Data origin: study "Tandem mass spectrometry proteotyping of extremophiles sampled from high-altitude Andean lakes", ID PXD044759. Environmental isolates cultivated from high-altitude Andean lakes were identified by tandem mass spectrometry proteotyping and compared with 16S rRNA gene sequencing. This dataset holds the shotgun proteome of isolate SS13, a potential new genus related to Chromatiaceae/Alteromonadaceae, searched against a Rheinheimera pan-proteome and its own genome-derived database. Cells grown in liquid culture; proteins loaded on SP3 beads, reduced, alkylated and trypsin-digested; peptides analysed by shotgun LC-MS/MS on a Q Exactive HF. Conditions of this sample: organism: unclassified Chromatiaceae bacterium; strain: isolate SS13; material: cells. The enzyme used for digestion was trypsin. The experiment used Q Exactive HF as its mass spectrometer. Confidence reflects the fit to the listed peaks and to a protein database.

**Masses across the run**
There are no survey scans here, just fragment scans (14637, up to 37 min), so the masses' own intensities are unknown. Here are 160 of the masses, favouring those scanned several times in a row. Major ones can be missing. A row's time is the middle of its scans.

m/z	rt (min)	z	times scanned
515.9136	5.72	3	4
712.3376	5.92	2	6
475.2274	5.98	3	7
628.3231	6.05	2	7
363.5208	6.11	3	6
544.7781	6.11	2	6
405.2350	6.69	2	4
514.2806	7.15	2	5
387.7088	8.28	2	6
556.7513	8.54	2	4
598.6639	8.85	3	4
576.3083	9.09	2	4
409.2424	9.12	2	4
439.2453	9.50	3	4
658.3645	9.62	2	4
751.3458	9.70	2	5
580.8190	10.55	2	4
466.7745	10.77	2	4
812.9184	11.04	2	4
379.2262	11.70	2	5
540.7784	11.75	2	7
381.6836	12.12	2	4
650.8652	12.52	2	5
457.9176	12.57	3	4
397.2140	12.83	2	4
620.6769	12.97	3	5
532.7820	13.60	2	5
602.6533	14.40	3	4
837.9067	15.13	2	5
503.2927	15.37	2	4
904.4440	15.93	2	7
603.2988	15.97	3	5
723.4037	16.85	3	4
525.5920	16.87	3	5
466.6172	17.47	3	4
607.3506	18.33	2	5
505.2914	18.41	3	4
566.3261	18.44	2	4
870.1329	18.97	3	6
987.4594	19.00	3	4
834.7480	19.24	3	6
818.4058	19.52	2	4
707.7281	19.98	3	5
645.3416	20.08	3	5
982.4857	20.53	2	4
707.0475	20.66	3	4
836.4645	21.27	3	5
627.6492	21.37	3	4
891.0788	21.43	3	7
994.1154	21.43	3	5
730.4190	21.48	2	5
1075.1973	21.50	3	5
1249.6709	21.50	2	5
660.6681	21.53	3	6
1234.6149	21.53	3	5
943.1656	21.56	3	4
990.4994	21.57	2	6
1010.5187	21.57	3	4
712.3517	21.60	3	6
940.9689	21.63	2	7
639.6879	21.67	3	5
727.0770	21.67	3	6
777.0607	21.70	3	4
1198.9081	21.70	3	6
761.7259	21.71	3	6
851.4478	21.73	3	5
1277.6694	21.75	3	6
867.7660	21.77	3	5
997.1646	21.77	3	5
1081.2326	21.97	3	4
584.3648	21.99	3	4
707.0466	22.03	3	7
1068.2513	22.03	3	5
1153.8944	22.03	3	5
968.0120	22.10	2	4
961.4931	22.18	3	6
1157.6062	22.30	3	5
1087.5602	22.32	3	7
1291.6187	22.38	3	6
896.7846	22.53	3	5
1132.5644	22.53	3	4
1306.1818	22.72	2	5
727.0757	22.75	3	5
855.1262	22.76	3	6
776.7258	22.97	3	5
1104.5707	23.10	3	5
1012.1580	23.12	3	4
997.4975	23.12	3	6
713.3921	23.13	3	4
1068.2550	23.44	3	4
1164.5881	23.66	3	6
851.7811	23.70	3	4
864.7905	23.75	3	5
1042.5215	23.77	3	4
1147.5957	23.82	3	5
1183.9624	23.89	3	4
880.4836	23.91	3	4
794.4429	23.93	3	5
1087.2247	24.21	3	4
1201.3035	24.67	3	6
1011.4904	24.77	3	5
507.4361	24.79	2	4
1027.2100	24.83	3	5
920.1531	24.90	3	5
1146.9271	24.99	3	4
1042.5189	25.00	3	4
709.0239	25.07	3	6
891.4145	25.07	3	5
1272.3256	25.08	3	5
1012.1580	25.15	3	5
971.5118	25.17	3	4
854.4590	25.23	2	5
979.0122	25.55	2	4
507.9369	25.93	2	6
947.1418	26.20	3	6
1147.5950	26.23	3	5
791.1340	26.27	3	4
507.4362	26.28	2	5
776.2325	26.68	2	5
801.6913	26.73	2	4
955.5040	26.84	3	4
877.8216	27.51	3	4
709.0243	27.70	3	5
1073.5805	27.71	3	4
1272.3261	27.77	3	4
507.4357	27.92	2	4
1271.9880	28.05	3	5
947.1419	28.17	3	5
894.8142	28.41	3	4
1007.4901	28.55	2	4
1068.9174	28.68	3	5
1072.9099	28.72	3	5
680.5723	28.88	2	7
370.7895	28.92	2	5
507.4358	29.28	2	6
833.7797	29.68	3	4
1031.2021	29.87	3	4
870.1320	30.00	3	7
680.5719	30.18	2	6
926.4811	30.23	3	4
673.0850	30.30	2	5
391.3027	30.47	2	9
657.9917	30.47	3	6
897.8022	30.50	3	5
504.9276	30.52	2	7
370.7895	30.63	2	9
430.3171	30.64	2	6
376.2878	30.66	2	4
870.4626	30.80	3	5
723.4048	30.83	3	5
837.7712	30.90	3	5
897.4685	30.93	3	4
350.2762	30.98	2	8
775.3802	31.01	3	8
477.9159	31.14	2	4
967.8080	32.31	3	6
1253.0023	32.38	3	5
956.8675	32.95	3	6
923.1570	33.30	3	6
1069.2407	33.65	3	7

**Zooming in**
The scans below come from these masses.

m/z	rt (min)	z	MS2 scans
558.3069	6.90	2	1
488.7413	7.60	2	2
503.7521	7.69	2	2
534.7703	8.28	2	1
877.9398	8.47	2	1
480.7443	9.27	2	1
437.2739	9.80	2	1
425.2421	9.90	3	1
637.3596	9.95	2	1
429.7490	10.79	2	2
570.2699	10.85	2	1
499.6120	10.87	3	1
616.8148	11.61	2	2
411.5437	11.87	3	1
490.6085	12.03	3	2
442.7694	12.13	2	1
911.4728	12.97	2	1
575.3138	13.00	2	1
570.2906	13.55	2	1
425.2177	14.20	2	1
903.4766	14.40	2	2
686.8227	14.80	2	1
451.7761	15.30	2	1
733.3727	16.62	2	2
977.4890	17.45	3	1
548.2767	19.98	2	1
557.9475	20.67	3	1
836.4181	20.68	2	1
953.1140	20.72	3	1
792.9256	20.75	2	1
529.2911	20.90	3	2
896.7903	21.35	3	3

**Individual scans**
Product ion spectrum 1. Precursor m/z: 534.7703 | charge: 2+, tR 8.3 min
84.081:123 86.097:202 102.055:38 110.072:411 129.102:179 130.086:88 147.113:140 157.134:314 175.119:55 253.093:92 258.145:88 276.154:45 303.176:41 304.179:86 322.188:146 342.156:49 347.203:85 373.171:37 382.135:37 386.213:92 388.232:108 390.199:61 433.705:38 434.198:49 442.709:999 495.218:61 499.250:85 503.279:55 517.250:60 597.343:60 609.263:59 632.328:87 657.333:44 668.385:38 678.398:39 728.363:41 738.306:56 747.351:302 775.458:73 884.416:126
Annotated peaks: 84.081: K-NH3 immonium, 86.097: L/I immonium, 102.055: E immonium, 110.072: H immonium, 129.102: y1-H2O+, 130.086: y1-NH3+, 147.113: y1+, 157.134: a2+, 253.093: int. HD, 258.145: y2-H2O+, 276.154: y2+, 304.179: b3-H2O+, 322.188: b3+, 373.171: y3-NH3+, 382.135: int. HDE, 390.199: y3+, 433.705: y7-H2O++, 434.198: y7-NH3++, 442.709: y7++, 495.218: int. IHDE, 499.250: y8++, 503.279: y4+, 632.328: y5+, 747.351: y6+, 884.416: y7+
Sequence: AIHDELNEK
Conf.: 99%

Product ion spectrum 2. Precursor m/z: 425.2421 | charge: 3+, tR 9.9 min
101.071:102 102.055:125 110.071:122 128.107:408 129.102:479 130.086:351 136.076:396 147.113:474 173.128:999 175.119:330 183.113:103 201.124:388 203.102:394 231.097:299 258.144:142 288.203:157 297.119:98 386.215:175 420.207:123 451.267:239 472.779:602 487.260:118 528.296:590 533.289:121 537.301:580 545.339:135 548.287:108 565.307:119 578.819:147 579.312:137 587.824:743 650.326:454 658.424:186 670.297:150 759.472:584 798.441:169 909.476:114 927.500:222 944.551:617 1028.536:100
Annotated peaks: 101.071: Q immonium, 102.055: E immonium, 129.102: y1-H2O+, 130.086: y1-NH3+, 147.113: y1+, 173.128: a2+, 183.113: b2-H2O+, 201.124: b2+, 203.102: int. TE-CO, 231.097: int. TE, 258.144: y2-H2O+, 472.779: y8++, 528.296: y9-H2O++, 537.301: y9++, 545.339: y4+, 578.819: y10-H2O++, 579.312: y10-NH3++, 587.824: y10++, 658.424: y5+, 759.472: y6+, 944.551: y8+
Sequence: VTEGQTIRLEK
Conf.: 50%
Not ruled out: VTEGQTLRLEK (prob. 50%)

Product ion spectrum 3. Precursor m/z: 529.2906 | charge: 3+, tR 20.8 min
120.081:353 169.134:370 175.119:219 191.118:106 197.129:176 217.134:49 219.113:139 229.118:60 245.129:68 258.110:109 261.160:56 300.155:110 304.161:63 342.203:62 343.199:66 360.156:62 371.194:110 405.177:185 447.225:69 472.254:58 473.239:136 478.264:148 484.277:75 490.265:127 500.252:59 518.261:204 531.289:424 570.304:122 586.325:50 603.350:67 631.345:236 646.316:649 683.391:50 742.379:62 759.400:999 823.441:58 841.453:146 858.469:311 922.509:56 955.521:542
Annotated peaks: 120.081: F immonium, 175.119: y1+, 342.203: y5++, 570.304: y4+, 683.391: y5+, 823.441: y7-H2O+, 841.453: y7+, 922.509: y8-H2O+
Sequence: IATDPFVGTLTFFR at M+1
Conf.: 70%

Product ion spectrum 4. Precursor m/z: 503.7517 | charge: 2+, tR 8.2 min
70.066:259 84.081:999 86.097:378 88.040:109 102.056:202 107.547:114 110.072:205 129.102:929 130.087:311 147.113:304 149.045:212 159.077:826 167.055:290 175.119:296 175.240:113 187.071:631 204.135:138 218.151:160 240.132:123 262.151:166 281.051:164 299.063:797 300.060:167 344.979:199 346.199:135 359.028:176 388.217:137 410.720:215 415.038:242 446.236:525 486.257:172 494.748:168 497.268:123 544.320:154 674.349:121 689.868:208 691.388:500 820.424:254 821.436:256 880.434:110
Annotated peaks: 70.066: P immonium, 84.081: K-NH3 immonium, 88.040: a1+, 102.056: E immonium, 129.102: y1-H2O+, 130.087: y1-NH3+, 147.113: y1+, 159.077: a2+, 187.071: b2+, 204.135: y2+, 346.199: y6++, 388.217: y4+, 410.720: y7++, 446.236: y8++, 494.748: precursor-H2O++, 544.320: y5+, 691.388: y6+, 820.424: y7+
Sequence: DAEFRPSGK
Conf.: 98%

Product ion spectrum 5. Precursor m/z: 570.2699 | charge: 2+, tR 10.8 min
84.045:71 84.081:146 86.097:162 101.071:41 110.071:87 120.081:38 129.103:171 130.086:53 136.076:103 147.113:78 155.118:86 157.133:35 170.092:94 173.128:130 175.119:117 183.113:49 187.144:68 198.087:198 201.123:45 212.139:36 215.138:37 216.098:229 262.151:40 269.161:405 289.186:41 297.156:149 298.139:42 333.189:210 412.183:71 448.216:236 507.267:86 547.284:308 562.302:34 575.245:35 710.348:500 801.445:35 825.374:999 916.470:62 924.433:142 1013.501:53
Annotated peaks: 136.076: Y immonium, 173.128: int. TV-CO, 175.119: y1+, 183.113: int. TV-H2O, 198.087: b3-H2O+, 201.123: int. TV, 216.098: b3+, 262.151: y2+, 297.156: b4-H2O+, 333.189: y3+, 412.183: b5-H2O+, 448.216: y4+, 547.284: y5+, 575.245: b6-H2O+, 710.348: y6+, 825.374: y7+
Sequence: GGTVDYVDASR
Conf.: 99%

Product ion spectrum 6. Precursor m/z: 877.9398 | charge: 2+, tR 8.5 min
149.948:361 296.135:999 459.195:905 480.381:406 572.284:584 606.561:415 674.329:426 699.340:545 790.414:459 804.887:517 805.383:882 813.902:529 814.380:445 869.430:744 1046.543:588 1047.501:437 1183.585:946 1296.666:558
Annotated peaks: 296.135: b3+, 459.195: b4+, 572.284: b5+, 790.414: y7+, 804.887: b14++, 805.383: b14++ isotope, 869.430: precursor-NH3++, 1046.543: y9+, 1183.585: b10+, 1296.666: y11+
Sequence: TGHYLHQQFAGRPDK
Conf.: 99%

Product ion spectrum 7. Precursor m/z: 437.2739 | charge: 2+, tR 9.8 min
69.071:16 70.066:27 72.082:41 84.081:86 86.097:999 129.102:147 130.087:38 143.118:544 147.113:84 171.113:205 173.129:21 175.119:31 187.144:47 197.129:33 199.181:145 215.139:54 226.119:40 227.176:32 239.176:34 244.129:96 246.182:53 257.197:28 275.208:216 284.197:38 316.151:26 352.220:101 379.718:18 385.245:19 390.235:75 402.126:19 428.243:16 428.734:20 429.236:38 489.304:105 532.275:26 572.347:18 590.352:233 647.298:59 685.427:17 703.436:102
Annotated peaks: 72.082: V immonium, 84.081: K-NH3 immonium, 86.097: L/I immonium, 129.102: y1-H2O+, 130.087: y1-NH3+, 143.118: a2+, 147.113: y1+, 171.113: b2+, 187.144: int. LT-CO, 197.129: int. LT-H2O, 199.181: int. LL-CO, 215.139: int. LT, 227.176: int. LL, 244.129: int. DK, 257.197: y2-H2O+, 275.208: y2+, 284.197: b3+, 316.151: int. TVD, 352.220: y6++, 385.245: b4+, 390.235: y3+, 429.236: int. LTVD, 489.304: y4+, 572.347: y5-H2O+, 590.352: y5+, 685.427: y6-H2O+, 703.436: y6+
Sequence: GLLTVDKK
Conf.: 95%

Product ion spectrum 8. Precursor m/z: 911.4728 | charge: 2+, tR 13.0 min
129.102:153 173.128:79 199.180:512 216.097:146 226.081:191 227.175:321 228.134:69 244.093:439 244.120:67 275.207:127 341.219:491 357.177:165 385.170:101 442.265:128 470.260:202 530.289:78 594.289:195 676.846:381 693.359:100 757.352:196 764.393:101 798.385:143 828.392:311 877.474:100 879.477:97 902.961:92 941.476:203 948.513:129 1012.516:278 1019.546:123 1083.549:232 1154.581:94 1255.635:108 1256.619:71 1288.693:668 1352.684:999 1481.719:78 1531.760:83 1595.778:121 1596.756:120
Annotated peaks: 129.102: y1-H2O+, 199.180: a2+, 216.097: int. NE-CO, 226.081: int. NE-H2O, 227.175: b2+, 228.134: int. IN, 244.093: int. NE, 275.207: y2+, 341.219: b3+, 357.177: int. INE, 442.265: a4+, 470.260: b4+, 530.289: y5-CH4SO+, 594.289: y5+, 676.846: y13++, 693.359: y6-CH4SO+, 757.352: y6+, 764.393: y7-CH4SO+, 798.385: y15++, 828.392: y7+, 877.474: y8-CH4SO+, 879.477: precursor-CH4SO++, 902.961: precursor-NH3++, 941.476: y8+, 948.513: y9-CH4SO+, 1012.516: y9+, 1019.546: y10-CH4SO+, 1083.549: y10+, 1154.581: y11+, 1255.635: y12+, 1288.693: y13-CH4SO+, 1352.684: y13+, 1481.719: y14+, 1595.778: y15+
Sequence: IINEPTAAALAYGM[+15.9949]DKK
Conf.: 99%

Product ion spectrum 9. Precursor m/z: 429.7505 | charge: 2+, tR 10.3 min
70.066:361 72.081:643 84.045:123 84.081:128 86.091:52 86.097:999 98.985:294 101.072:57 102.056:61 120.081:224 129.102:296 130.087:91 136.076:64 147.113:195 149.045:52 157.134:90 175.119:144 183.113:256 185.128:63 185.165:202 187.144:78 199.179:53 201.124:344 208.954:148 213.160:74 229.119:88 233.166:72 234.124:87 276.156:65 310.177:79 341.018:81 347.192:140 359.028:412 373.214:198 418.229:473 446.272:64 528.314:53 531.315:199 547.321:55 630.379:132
Annotated peaks: 72.081: V immonium, 84.045: E-H2O immonium, 84.081: K-NH3 immonium, 86.097: L/I immonium, 102.056: a1+, 129.102: y1-H2O+, 130.087: y1-NH3+, 147.113: y1+, 157.134: int. IA-CO, 185.128: int. IA, 185.165: int. VI-CO, 201.124: a2+, 213.160: int. VI, 229.119: b2+, 276.156: y2+, 310.177: b3-H2O+, 347.192: y3+, 418.229: y4+, 531.315: y5+, 630.379: y6+
Sequence: EVVIAAEK
Conf.: 95%

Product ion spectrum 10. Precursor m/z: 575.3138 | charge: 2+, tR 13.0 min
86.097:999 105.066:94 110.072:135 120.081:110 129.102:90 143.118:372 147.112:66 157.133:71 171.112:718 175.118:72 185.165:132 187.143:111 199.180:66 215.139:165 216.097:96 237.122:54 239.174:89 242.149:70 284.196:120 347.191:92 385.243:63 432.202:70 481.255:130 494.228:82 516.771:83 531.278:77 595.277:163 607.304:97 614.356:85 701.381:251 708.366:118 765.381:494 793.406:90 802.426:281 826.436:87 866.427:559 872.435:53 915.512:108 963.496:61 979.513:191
Annotated peaks: 86.097: L/I immonium, 129.102: y1-H2O+, 143.118: a2+, 147.112: y1+, 171.112: b2+, 187.143: int. LT-CO, 215.139: int. LT, 284.196: b3+, 347.191: y3+, 385.243: b4+, 481.255: y9-H2O++, 494.228: y4+, 516.771: y10-H2O++, 531.278: y5-CH4SO+, 595.277: y5+, 701.381: y7-CH4SO+, 708.366: y6+, 765.381: y7+, 802.426: y8-CH4SO+, 866.427: y8+, 915.512: y9-CH4SO+, 979.513: y9+
Sequence: VALTGLTM[+15.9949]AEK
Conf.: 99%

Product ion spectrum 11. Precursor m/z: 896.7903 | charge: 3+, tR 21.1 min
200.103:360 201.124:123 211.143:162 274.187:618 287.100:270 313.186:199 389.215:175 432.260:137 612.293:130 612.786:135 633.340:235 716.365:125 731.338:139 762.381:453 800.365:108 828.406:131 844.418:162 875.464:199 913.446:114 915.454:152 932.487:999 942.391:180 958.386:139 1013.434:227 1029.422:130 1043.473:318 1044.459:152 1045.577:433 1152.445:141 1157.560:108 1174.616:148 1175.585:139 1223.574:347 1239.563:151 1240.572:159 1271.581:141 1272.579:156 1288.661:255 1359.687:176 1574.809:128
Annotated peaks: none made
Sequence: no reliable match

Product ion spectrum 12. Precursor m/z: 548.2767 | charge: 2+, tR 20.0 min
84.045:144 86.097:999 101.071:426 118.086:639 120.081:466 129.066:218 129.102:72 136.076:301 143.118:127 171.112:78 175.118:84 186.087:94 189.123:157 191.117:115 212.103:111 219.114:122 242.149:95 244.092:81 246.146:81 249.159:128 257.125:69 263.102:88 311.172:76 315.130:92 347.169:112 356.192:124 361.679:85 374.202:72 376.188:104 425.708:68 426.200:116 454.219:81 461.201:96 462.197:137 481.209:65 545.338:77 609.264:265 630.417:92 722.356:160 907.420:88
Annotated peaks: 84.045: Q-NH3 immonium, 86.097: L/I immonium, 101.071: Q immonium, 118.086: y1+, 120.081: F immonium, 129.066: int. GA, 171.112: y2-H2O+, 186.087: int. QG, 189.123: y2+, 191.117: a2+, 219.114: b2+, 242.149: int. LQ, 244.092: int. QD, 246.146: y3+, 257.125: int. QGA, 263.102: int. DF, 315.130: int. AQD, 347.169: b3+, 356.192: y4-H2O+, 374.202: y4+, 376.188: int. DFL, 462.197: b4+, 609.264: b5+, 722.356: b6+, 907.420: b8+
Sequence: FAQDFLQGAV
Conf.: 99%

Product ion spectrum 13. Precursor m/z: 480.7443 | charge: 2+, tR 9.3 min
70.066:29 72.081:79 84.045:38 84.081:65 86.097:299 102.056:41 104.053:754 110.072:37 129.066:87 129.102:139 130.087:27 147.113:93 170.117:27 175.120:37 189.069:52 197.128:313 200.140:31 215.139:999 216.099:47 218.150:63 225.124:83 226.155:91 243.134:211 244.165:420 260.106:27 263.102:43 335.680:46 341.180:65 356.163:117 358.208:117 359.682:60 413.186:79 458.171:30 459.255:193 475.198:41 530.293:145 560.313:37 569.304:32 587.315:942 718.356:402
Annotated peaks: 70.066: P immonium, 84.045: E-H2O immonium, 84.081: K-NH3 immonium, 86.097: L/I immonium, 102.056: a1+, 104.053: M immonium, 129.066: int. GA, 129.102: y1-H2O+, 130.087: y1-NH3+, 147.113: y1+, 189.069: int. MG, 215.139: a2+, 216.099: int. TN, 225.124: b2-H2O+, 226.155: y2-H2O+, 243.134: b2+, 244.165: y2+, 260.106: int. MGA, 341.180: y3-NH3+, 356.163: b3-H2O+, 358.208: y3+, 359.682: y7++, 413.186: b4-H2O+, 459.255: y4+, 530.293: y5+, 569.304: y6-H2O+, 587.315: y6+, 718.356: y7+
Sequence: EIMGATNPK
Conf.: 99%

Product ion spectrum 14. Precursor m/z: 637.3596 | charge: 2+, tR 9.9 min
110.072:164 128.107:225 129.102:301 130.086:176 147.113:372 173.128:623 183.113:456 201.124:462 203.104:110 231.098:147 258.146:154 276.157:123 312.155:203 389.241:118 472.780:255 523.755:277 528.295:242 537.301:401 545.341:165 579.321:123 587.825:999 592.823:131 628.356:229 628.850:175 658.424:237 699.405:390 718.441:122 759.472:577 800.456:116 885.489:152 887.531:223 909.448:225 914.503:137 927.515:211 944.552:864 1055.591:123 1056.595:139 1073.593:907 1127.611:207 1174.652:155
Annotated peaks: 129.102: y1-H2O+, 130.086: y1-NH3+, 147.113: y1+, 173.128: a2+, 183.113: b2-H2O+, 201.124: b2+, 203.104: int. TE-CO, 231.098: int. TE, 258.146: y2-H2O+, 276.157: y2+, 312.155: b3-H2O+, 389.241: y3+, 472.780: y8++, 528.295: y9-H2O++, 537.301: y9++, 545.341: y4+, 587.825: y10++, 628.356: precursor-H2O++, 628.850: precursor-NH3++, 658.424: y5+, 759.472: y6+, 887.531: y7+, 944.552: y8+, 1055.591: y9-H2O+, 1056.595: y9-H2O+ isotope, 1073.593: y9+, 1127.611: b10+, 1174.652: y10+
Sequence: VTEGQTIRLEK
Conf.: 50%
Not ruled out: VTEGQTLRLEK (prob. 50%)

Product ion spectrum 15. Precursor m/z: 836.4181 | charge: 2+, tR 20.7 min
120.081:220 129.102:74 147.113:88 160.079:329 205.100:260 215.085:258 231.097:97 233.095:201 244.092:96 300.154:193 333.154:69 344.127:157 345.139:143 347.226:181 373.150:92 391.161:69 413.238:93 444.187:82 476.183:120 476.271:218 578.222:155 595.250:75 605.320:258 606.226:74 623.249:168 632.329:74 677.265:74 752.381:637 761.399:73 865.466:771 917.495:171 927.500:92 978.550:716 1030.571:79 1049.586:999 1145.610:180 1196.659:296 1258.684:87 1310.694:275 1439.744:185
Annotated peaks: 120.081: F immonium, 129.102: y1-H2O+, 147.113: y1+, 205.100: a2+, 215.085: b2-H2O+, 231.097: int. TE, 233.095: b2+, 244.092: int. EN, 333.154: int. NFA, 344.127: b3-H2O+, 345.139: int. TEN, 347.226: y3+, 373.150: int. ENF-H2O, 391.161: int. ENF, 476.183: b4+, 476.271: y4+, 595.250: a5+, 605.320: y5+, 606.226: b5-NH3+, 623.249: b5+, 677.265: b6-NH3+, 752.381: y6+, 865.466: y7+, 978.550: y8+, 1049.586: y9+, 1196.659: y10+, 1310.694: y11+, 1439.744: y12+
Sequence: MTENFALLFEESLK
Conf.: 99%

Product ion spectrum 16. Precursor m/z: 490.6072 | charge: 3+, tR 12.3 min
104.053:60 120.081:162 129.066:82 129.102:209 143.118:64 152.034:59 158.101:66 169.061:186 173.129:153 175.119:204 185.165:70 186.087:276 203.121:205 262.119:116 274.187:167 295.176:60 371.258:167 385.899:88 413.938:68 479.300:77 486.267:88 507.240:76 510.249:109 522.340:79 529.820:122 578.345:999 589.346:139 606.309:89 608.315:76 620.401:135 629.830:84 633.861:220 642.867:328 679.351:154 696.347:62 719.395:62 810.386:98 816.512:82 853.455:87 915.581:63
Annotated peaks: 169.061: b2-NH3+, 175.119: y1+, 186.087: b2+, 371.258: y6++, 385.899: y10+++, 479.300: y8++, 529.820: y9++, 578.345: y10++, 633.861: y11-H2O++, 642.867: y11++
Sequence: GQEPTTDALLIRR
Conf.: 98%

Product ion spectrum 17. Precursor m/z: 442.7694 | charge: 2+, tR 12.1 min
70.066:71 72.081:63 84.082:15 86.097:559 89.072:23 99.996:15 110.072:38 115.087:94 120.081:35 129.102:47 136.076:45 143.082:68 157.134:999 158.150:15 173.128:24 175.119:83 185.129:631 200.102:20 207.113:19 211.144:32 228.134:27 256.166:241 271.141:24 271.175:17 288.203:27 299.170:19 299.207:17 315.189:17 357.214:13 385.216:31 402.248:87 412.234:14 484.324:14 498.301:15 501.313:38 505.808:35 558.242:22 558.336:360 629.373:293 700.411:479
Annotated peaks: 72.081: V immonium, 86.097: L/I immonium, 115.087: int. AA-CO, 143.082: int. AA, 157.134: a2+, 175.119: y1+, 185.129: b2+, 200.102: int. AAG, 228.134: int. NL, 256.166: b3+, 271.141: int. GVN, 271.175: y2-NH3+, 288.203: y2+, 299.170: int. AAGV, 315.189: y6++, 385.216: y3-NH3+, 402.248: y3+, 501.313: y4+, 558.336: y5+, 629.373: y6+, 700.411: y7+
Sequence: ALAAGVNLR
Conf.: 99%

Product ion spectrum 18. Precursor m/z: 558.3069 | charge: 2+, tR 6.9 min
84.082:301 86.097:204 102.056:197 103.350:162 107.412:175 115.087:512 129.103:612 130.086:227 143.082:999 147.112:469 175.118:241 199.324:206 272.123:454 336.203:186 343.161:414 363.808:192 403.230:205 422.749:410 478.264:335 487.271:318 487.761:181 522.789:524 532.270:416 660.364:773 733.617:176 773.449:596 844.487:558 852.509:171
Annotated peaks: 84.082: K-NH3 immonium, 86.097: L/I immonium, 102.056: E immonium, 115.087: a2+, 129.103: y1-H2O+, 130.086: y1-NH3+, 143.082: b2+, 147.112: y1+, 272.123: b3+, 343.161: b4+, 403.230: y4+, 422.749: y8++, 478.264: y9-H2O++, 487.271: y9++, 522.789: y10++, 532.270: y5+, 660.364: y6+, 773.449: y7+, 844.487: y8+
Sequence: AAEALKEQGAK
Conf.: 99%

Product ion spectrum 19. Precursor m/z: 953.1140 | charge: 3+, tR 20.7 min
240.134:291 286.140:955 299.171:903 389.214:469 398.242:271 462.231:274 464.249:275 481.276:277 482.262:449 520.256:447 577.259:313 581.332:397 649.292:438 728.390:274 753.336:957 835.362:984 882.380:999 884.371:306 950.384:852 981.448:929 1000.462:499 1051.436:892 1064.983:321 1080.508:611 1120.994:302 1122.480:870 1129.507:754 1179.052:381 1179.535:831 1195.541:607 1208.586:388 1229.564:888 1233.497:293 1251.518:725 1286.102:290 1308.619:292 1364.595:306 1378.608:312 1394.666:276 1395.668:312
Annotated peaks: 462.231: y4+, 649.292: b5+
Sequence: EQEVYMGEIPLMTENGTFVINGTER
Conf.: 35%
Not ruled out: EEKLQAELDELNSRNDDSDAHWNK at M+1 (prob. 10%)

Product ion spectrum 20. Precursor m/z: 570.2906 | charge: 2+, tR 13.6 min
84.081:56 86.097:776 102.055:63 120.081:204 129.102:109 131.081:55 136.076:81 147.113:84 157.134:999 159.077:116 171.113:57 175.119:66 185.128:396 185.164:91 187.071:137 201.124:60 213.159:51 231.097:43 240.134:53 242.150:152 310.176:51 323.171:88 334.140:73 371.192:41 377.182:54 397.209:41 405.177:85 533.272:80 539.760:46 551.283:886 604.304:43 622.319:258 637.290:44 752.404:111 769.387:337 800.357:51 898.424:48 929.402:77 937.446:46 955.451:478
Annotated peaks: 84.081: K-NH3 immonium, 86.097: L/I immonium, 102.055: E immonium, 120.081: F immonium, 129.102: y1-H2O+, 136.076: Y immonium, 147.113: y1+, 157.134: a2+, 159.077: int. GE-CO, 171.113: int. LG, 185.128: b2+, 187.071: int. GE, 242.150: b3+, 310.176: y2+, 334.140: int. GEF, 371.192: b4+, 397.209: y3+, 405.177: int. GEFA, 533.272: y5-H2O+, 551.283: y5+, 604.304: y6-H2O+, 622.319: y6+, 769.387: y7+, 898.424: y8+, 937.446: y9-H2O+, 955.451: y9+
Sequence: ALGEFAPGSYK
Conf.: 99%

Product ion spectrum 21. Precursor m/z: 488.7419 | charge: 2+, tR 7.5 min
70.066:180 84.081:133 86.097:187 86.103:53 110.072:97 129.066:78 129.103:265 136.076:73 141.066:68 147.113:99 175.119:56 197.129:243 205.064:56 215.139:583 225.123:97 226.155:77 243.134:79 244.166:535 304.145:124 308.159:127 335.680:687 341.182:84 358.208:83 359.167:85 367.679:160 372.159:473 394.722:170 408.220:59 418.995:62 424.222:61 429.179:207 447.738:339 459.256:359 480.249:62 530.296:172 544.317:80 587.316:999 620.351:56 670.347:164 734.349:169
Relative to scan 13, the neutral mass is about 16.00 Da heavier. The peaks in common include scan 13's b2+, y1+, y2+, y3+, y4+, y5+ and y6+. Shifted by that mass, divided by the ion's charge: scan 13's y7+ to 734.349, y7++ to 367.679.
Annotated peaks: 70.066: P immonium, 84.081: K-NH3 immonium, 86.097: L/I immonium, 129.066: int. GA, 129.103: y1-H2O+, 147.113: y1+, 205.064: int. M[+15.9949]G, 215.139: a2+, 225.123: b2-H2O+, 226.155: y2-H2O+, 243.134: b2+, 244.166: y2+, 335.680: y7-CH4SO++, 341.182: y3-NH3+, 358.208: y3+, 359.167: y7-NH3++, 367.679: y7++, 372.159: b3-H2O+, 424.222: y8++, 429.179: b4-H2O+, 459.256: y4+, 530.296: y5+, 587.316: y6+, 670.347: y7-CH4SO+, 734.349: y7+
Sequence: EIM[+15.9949]GATNPK
Conf.: 99%

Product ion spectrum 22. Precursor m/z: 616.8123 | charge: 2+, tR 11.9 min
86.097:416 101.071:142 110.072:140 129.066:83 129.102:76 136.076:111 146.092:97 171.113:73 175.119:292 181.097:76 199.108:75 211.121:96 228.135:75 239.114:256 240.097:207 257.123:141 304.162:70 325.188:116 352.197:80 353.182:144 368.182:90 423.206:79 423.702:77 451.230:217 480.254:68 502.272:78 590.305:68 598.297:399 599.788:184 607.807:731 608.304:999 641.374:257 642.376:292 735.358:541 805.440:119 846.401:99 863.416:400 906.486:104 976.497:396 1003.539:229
Annotated peaks: 86.097: L/I immonium, 101.071: a1+, 110.072: H immonium, 175.119: y1+, 239.114: b2-H2O+, 240.097: b2-NH3+, 257.123: b2+, 304.162: y2+, 352.197: b3-H2O+, 353.182: b3-NH3+, 368.182: y5++, 423.206: y6-H2O++, 423.702: y6-NH3++, 451.230: y3+, 480.254: b4-H2O+, 598.297: y4+, 607.807: precursor-H2O++, 608.304: precursor-NH3++, 735.358: y5+, 863.416: y6+, 976.497: y7+
Sequence: QQIQHFFER
Conf.: 99%

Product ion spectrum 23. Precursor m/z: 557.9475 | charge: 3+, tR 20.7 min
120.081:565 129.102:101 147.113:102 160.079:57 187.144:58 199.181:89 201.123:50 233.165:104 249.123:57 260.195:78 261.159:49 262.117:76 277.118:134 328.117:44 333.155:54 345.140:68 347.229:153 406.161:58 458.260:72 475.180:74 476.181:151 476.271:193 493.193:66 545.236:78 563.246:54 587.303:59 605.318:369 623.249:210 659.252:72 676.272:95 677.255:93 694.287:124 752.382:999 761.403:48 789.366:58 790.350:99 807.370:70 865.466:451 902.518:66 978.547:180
The same neutral mass as scan 15, in a different charge state and at about the same time. Shared peaks include scan 15's b5+, y1+, y3+, y4+, y5+, y6+, y7+ and y8+.
Annotated peaks: 120.081: F immonium, 129.102: y1-H2O+, 147.113: y1+, 201.123: int. SL, 233.165: int. LF-CO, 249.123: int. FE-CO, 260.195: y2+, 261.159: int. LF, 262.117: int. NF, 277.118: int. FE, 333.155: int. NFA, 345.140: int. TEN, 347.229: y3+, 406.161: int. FEE, 458.260: y4-H2O+, 476.181: b4+, 476.271: y4+, 493.193: int. FEES, 587.303: y5-H2O+, 605.318: y5+, 623.249: b5+, 676.272: b6-H2O+, 677.255: b6-NH3+, 694.287: b6+, 752.382: y6+, 789.366: b7-H2O+, 790.350: b7-NH3+, 807.370: b7+, 865.466: y7+, 978.547: y8+
Sequence: MTENFALLFEESLK
Conf.: 99%

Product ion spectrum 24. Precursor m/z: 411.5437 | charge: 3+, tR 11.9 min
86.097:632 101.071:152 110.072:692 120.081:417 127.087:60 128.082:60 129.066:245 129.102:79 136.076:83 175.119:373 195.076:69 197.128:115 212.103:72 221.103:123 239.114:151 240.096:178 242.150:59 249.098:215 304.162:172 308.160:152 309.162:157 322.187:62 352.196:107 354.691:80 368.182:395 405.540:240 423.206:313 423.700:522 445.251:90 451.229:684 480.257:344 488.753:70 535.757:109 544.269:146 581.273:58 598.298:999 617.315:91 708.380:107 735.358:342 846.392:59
The same neutral mass as scan 22, at another charge and at about the same time. Shared peaks include that scan's y1+, y2+, y3+, y4+, y5+ and y5++.
Annotated peaks: 86.097: L/I immonium, 101.071: a1+, 110.072: H immonium, 120.081: F immonium, 175.119: y1+, 239.114: b2-H2O+, 240.096: b2-NH3+, 242.150: int. QI, 304.162: y2+, 309.162: b5-H2O++, 352.196: b3-H2O+, 368.182: y5++, 405.540: precursor-H2O+++, 423.206: y6-H2O++, 423.700: y6-NH3++, 451.229: y3+, 480.257: b4-H2O+, 488.753: y7++, 544.269: y8-NH3++, 581.273: y4-NH3+, 598.298: y4+, 617.315: b5-H2O+, 735.358: y5+, 846.392: y6-NH3+
Sequence: QQIQHFFER
Conf.: 99%

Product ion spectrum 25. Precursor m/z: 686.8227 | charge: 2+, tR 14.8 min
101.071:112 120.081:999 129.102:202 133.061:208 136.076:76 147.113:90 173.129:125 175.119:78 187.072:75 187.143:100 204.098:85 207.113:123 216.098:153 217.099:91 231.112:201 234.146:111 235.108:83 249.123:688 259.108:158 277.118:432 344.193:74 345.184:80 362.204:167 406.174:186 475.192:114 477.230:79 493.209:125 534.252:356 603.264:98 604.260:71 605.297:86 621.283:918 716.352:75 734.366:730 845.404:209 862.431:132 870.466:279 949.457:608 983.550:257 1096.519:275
Annotated peaks: 101.071: Q immonium, 120.081: F immonium, 129.102: y1-H2O+, 147.113: y1+, 207.113: int. FS-CO, 216.098: int. SQ, 217.099: int. FS-H2O, 234.146: y2+, 235.108: int. FS, 249.123: a2+, 259.108: b2-H2O+, 277.118: b2+, 344.193: y3-H2O+, 362.204: y3+, 406.174: b3-H2O+, 477.230: y4+, 493.209: b4-H2O+, 534.252: y5+, 604.260: y6-NH3+, 621.283: y6+, 716.352: y7-H2O+, 734.366: y7+, 845.404: y8-NH3+, 862.431: y8+, 949.457: y9+, 1096.519: y10+
Sequence: EFFSQLSGDQSK
Conf.: 99%

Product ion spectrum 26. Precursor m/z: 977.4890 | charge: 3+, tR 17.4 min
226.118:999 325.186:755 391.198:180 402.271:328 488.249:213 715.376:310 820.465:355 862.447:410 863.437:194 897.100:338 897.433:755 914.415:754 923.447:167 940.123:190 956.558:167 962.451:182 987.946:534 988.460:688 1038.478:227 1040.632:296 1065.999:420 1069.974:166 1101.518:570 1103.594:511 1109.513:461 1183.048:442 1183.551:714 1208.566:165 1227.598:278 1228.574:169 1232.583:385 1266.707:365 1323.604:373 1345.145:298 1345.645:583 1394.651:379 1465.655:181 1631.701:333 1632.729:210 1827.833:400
Annotated peaks: 325.186: int. PQV, 391.198: int. QVY, 402.271: y4+, 488.249: int. PQVY, 820.465: y7+, 897.100: y24+++, 897.433: y24+++ isotope, 914.415: y16++, 956.558: b9+, 987.946: y17++, 1065.999: y19++, 1101.518: y20++, 1183.048: y21++, 1183.551: y21++ isotope, 1227.598: y10+, 1232.583: y22++, 1345.145: y24++, 1345.645: y24++ isotope, 1631.701: y14+, 1827.833: y16+
Sequence: IKPQVYAGVFPVSSDDYEDFRDALAK
Conf.: 90%

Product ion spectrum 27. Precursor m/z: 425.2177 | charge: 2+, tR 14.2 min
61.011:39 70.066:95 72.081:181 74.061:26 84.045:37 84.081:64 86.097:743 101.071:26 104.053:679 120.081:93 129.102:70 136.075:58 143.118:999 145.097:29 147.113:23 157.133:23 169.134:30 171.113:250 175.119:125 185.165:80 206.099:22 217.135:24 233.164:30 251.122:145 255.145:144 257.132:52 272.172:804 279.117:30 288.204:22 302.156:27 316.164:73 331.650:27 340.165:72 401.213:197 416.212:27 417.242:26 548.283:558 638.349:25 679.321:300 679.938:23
Annotated peaks: 70.066: P immonium, 84.045: E-H2O immonium, 86.097: L/I immonium, 104.053: M immonium, 120.081: F immonium, 143.118: a2+, 171.113: b2+, 175.119: y1+, 251.122: int. MF-CO, 255.145: y2-NH3+, 272.172: y2+, 279.117: int. MF, 302.156: b3+, 331.650: y5-NH3++, 340.165: y5++, 401.213: y3+, 416.212: precursor-H2O++, 548.283: y4+, 679.321: y5+
Sequence: GLMFEPR
Conf.: 95%

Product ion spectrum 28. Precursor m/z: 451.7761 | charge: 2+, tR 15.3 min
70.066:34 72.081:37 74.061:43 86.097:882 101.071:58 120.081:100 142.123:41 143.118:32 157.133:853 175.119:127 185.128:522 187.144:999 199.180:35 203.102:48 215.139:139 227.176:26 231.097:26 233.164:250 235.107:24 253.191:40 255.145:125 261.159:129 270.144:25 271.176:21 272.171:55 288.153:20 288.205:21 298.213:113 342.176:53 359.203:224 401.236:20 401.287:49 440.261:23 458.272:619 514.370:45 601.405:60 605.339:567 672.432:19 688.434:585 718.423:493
Annotated peaks: 70.066: P immonium, 72.081: V immonium, 86.097: L/I immonium, 120.081: F immonium, 157.133: a2+, 175.119: y1+, 185.128: b2+, 199.180: int. IL-CO, 227.176: int. IL, 233.164: int. LF-CO, 255.145: y2-NH3+, 261.159: int. LF, 272.171: y2+, 298.213: b3+, 342.176: y3-NH3+, 359.203: y3+, 440.261: y4-H2O+, 458.272: y4+, 605.339: y5+, 718.423: y6+
Sequence: AILFVSPR
Conf.: 99%

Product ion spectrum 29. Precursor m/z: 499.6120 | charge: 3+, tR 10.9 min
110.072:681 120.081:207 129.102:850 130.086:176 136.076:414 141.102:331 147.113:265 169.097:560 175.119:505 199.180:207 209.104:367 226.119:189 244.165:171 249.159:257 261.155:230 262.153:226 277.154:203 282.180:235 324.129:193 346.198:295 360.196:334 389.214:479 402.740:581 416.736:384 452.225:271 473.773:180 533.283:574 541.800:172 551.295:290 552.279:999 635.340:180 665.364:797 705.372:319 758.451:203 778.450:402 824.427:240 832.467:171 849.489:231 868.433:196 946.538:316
Annotated peaks: none made
Sequence: no reliable match

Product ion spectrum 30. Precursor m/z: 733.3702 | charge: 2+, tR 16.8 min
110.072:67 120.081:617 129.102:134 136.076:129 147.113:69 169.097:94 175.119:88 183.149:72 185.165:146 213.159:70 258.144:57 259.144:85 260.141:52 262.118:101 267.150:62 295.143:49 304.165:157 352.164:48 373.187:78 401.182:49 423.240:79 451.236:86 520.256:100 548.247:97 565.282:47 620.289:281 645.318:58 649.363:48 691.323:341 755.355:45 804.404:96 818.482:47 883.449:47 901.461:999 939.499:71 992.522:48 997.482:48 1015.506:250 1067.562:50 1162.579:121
Annotated peaks: 120.081: F immonium, 129.102: a2+, 147.113: y1+, 258.144: y2-H2O+, 262.118: int. FN, 267.150: int. FF-CO, 295.143: int. FF, 304.165: b3+, 352.164: int. GFF, 423.240: a4+, 451.236: b4+, 548.247: b5-NH3+, 565.282: b5+, 620.289: y6+, 691.323: y7+, 804.404: y8+, 883.449: y9-H2O+, 901.461: y9+, 997.482: y10-H2O+, 1015.506: y10+, 1162.579: y11+
Sequence: VGFFNPIAGGTEEK
Conf.: 99%

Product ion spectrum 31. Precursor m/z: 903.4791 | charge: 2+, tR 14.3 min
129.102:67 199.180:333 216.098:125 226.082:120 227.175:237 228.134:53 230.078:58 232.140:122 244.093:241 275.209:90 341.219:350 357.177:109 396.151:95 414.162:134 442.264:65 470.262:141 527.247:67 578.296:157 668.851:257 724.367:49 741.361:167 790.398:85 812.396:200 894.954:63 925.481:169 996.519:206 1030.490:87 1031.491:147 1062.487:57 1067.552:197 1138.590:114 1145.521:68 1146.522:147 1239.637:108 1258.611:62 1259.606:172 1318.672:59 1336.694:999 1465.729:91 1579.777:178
Relative to scan 8, this peptide measures about 15.99 Da lighter. Shared peaks include scan 8's b2+, b3+, b4+ and y2+. Moved by the same mass: that scan's y5+ to 578.296, y6+ to 741.361, y7+ to 812.396, y8+ to 925.481, y9+ to 996.519.
Annotated peaks: 129.102: y1-H2O+, 199.180: a2+, 216.098: int. NE-CO, 226.082: int. NE-H2O, 227.175: b2+, 228.134: int. IN, 244.093: int. NE, 275.209: y2+, 341.219: b3+, 357.177: int. INE, 442.264: a4+, 470.262: b4+, 578.296: y5+, 668.851: y13++, 724.367: y14-H2O++, 741.361: y6+, 790.398: y15++, 812.396: y7+, 925.481: y8+, 996.519: y9+, 1067.552: y10+, 1138.590: y11+, 1239.637: y12+, 1318.672: y13-H2O+, 1336.694: y13+, 1465.729: y14+, 1579.777: y15+
Sequence: IINEPTAAALAYGMDKK
Conf.: 99%

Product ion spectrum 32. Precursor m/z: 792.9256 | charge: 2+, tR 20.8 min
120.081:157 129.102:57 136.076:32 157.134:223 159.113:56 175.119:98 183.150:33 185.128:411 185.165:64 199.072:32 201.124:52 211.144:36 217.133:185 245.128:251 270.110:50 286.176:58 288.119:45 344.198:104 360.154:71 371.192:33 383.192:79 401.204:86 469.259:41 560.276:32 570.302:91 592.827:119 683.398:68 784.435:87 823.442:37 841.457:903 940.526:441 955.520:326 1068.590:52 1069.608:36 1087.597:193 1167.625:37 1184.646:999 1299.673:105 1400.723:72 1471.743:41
Annotated peaks: 120.081: F immonium, 157.134: a2+, 175.119: y1+, 185.128: b2+, 217.133: int. PF-CO, 245.128: int. PF, 270.110: int. ATD-H2O, 286.176: b3+, 288.119: int. ATD, 344.198: int. PFV, 360.154: int. DPF, 383.192: b4-H2O+, 401.204: b4+, 469.259: y3+, 570.302: y4+, 592.827: y10++, 784.435: y6+, 823.442: y7-H2O+, 841.457: y7+, 940.526: y8+, 1087.597: y9+, 1167.625: y10-NH3+, 1184.646: y10+, 1299.673: y11+, 1400.723: y12+
Sequence: IATDPFVGTLTFFR
Conf.: 99%

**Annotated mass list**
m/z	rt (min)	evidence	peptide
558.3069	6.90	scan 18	AAEALKEQGAK
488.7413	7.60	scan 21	EIM[+15.9949]GATNPK
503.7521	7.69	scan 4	DAEFRPSGK
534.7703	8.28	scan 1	AIHDELNEK
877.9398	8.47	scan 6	TGHYLHQQFAGRPDK
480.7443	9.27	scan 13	EIMGATNPK
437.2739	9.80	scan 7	GLLTVDKK
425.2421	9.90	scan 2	VTEGQTIRLEK (I or L uncertain)
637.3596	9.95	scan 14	VTEGQTIRLEK (I or L uncertain)
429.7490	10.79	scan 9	EVVIAAEK
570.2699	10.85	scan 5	GGTVDYVDASR
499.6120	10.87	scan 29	unlabelled
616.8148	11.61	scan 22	QQIQHFFER
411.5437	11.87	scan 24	QQIQHFFER
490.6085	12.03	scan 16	GQEPTTDALLIRR
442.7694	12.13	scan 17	ALAAGVNLR
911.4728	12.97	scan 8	IINEPTAAALAYGM[+15.9949]DKK
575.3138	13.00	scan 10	VALTGLTM[+15.9949]AEK
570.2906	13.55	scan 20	ALGEFAPGSYK
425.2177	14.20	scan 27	GLMFEPR
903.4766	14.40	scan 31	IINEPTAAALAYGMDKK
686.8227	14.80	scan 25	EFFSQLSGDQSK
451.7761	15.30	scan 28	AILFVSPR
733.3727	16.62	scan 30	VGFFNPIAGGTEEK
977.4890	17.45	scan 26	IKPQVYAGVFPVSSDDYEDFRDALAK
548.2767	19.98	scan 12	FAQDFLQGAV
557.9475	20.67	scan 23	MTENFALLFEESLK
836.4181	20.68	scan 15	MTENFALLFEESLK
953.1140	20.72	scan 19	EQEVYMGEIPLMTENGTFVINGTER (only a guess)
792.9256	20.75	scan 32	IATDPFVGTLTFFR
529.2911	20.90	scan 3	IATDPFVGTLTFFR at M+1 (uncertain)
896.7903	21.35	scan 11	unlabelled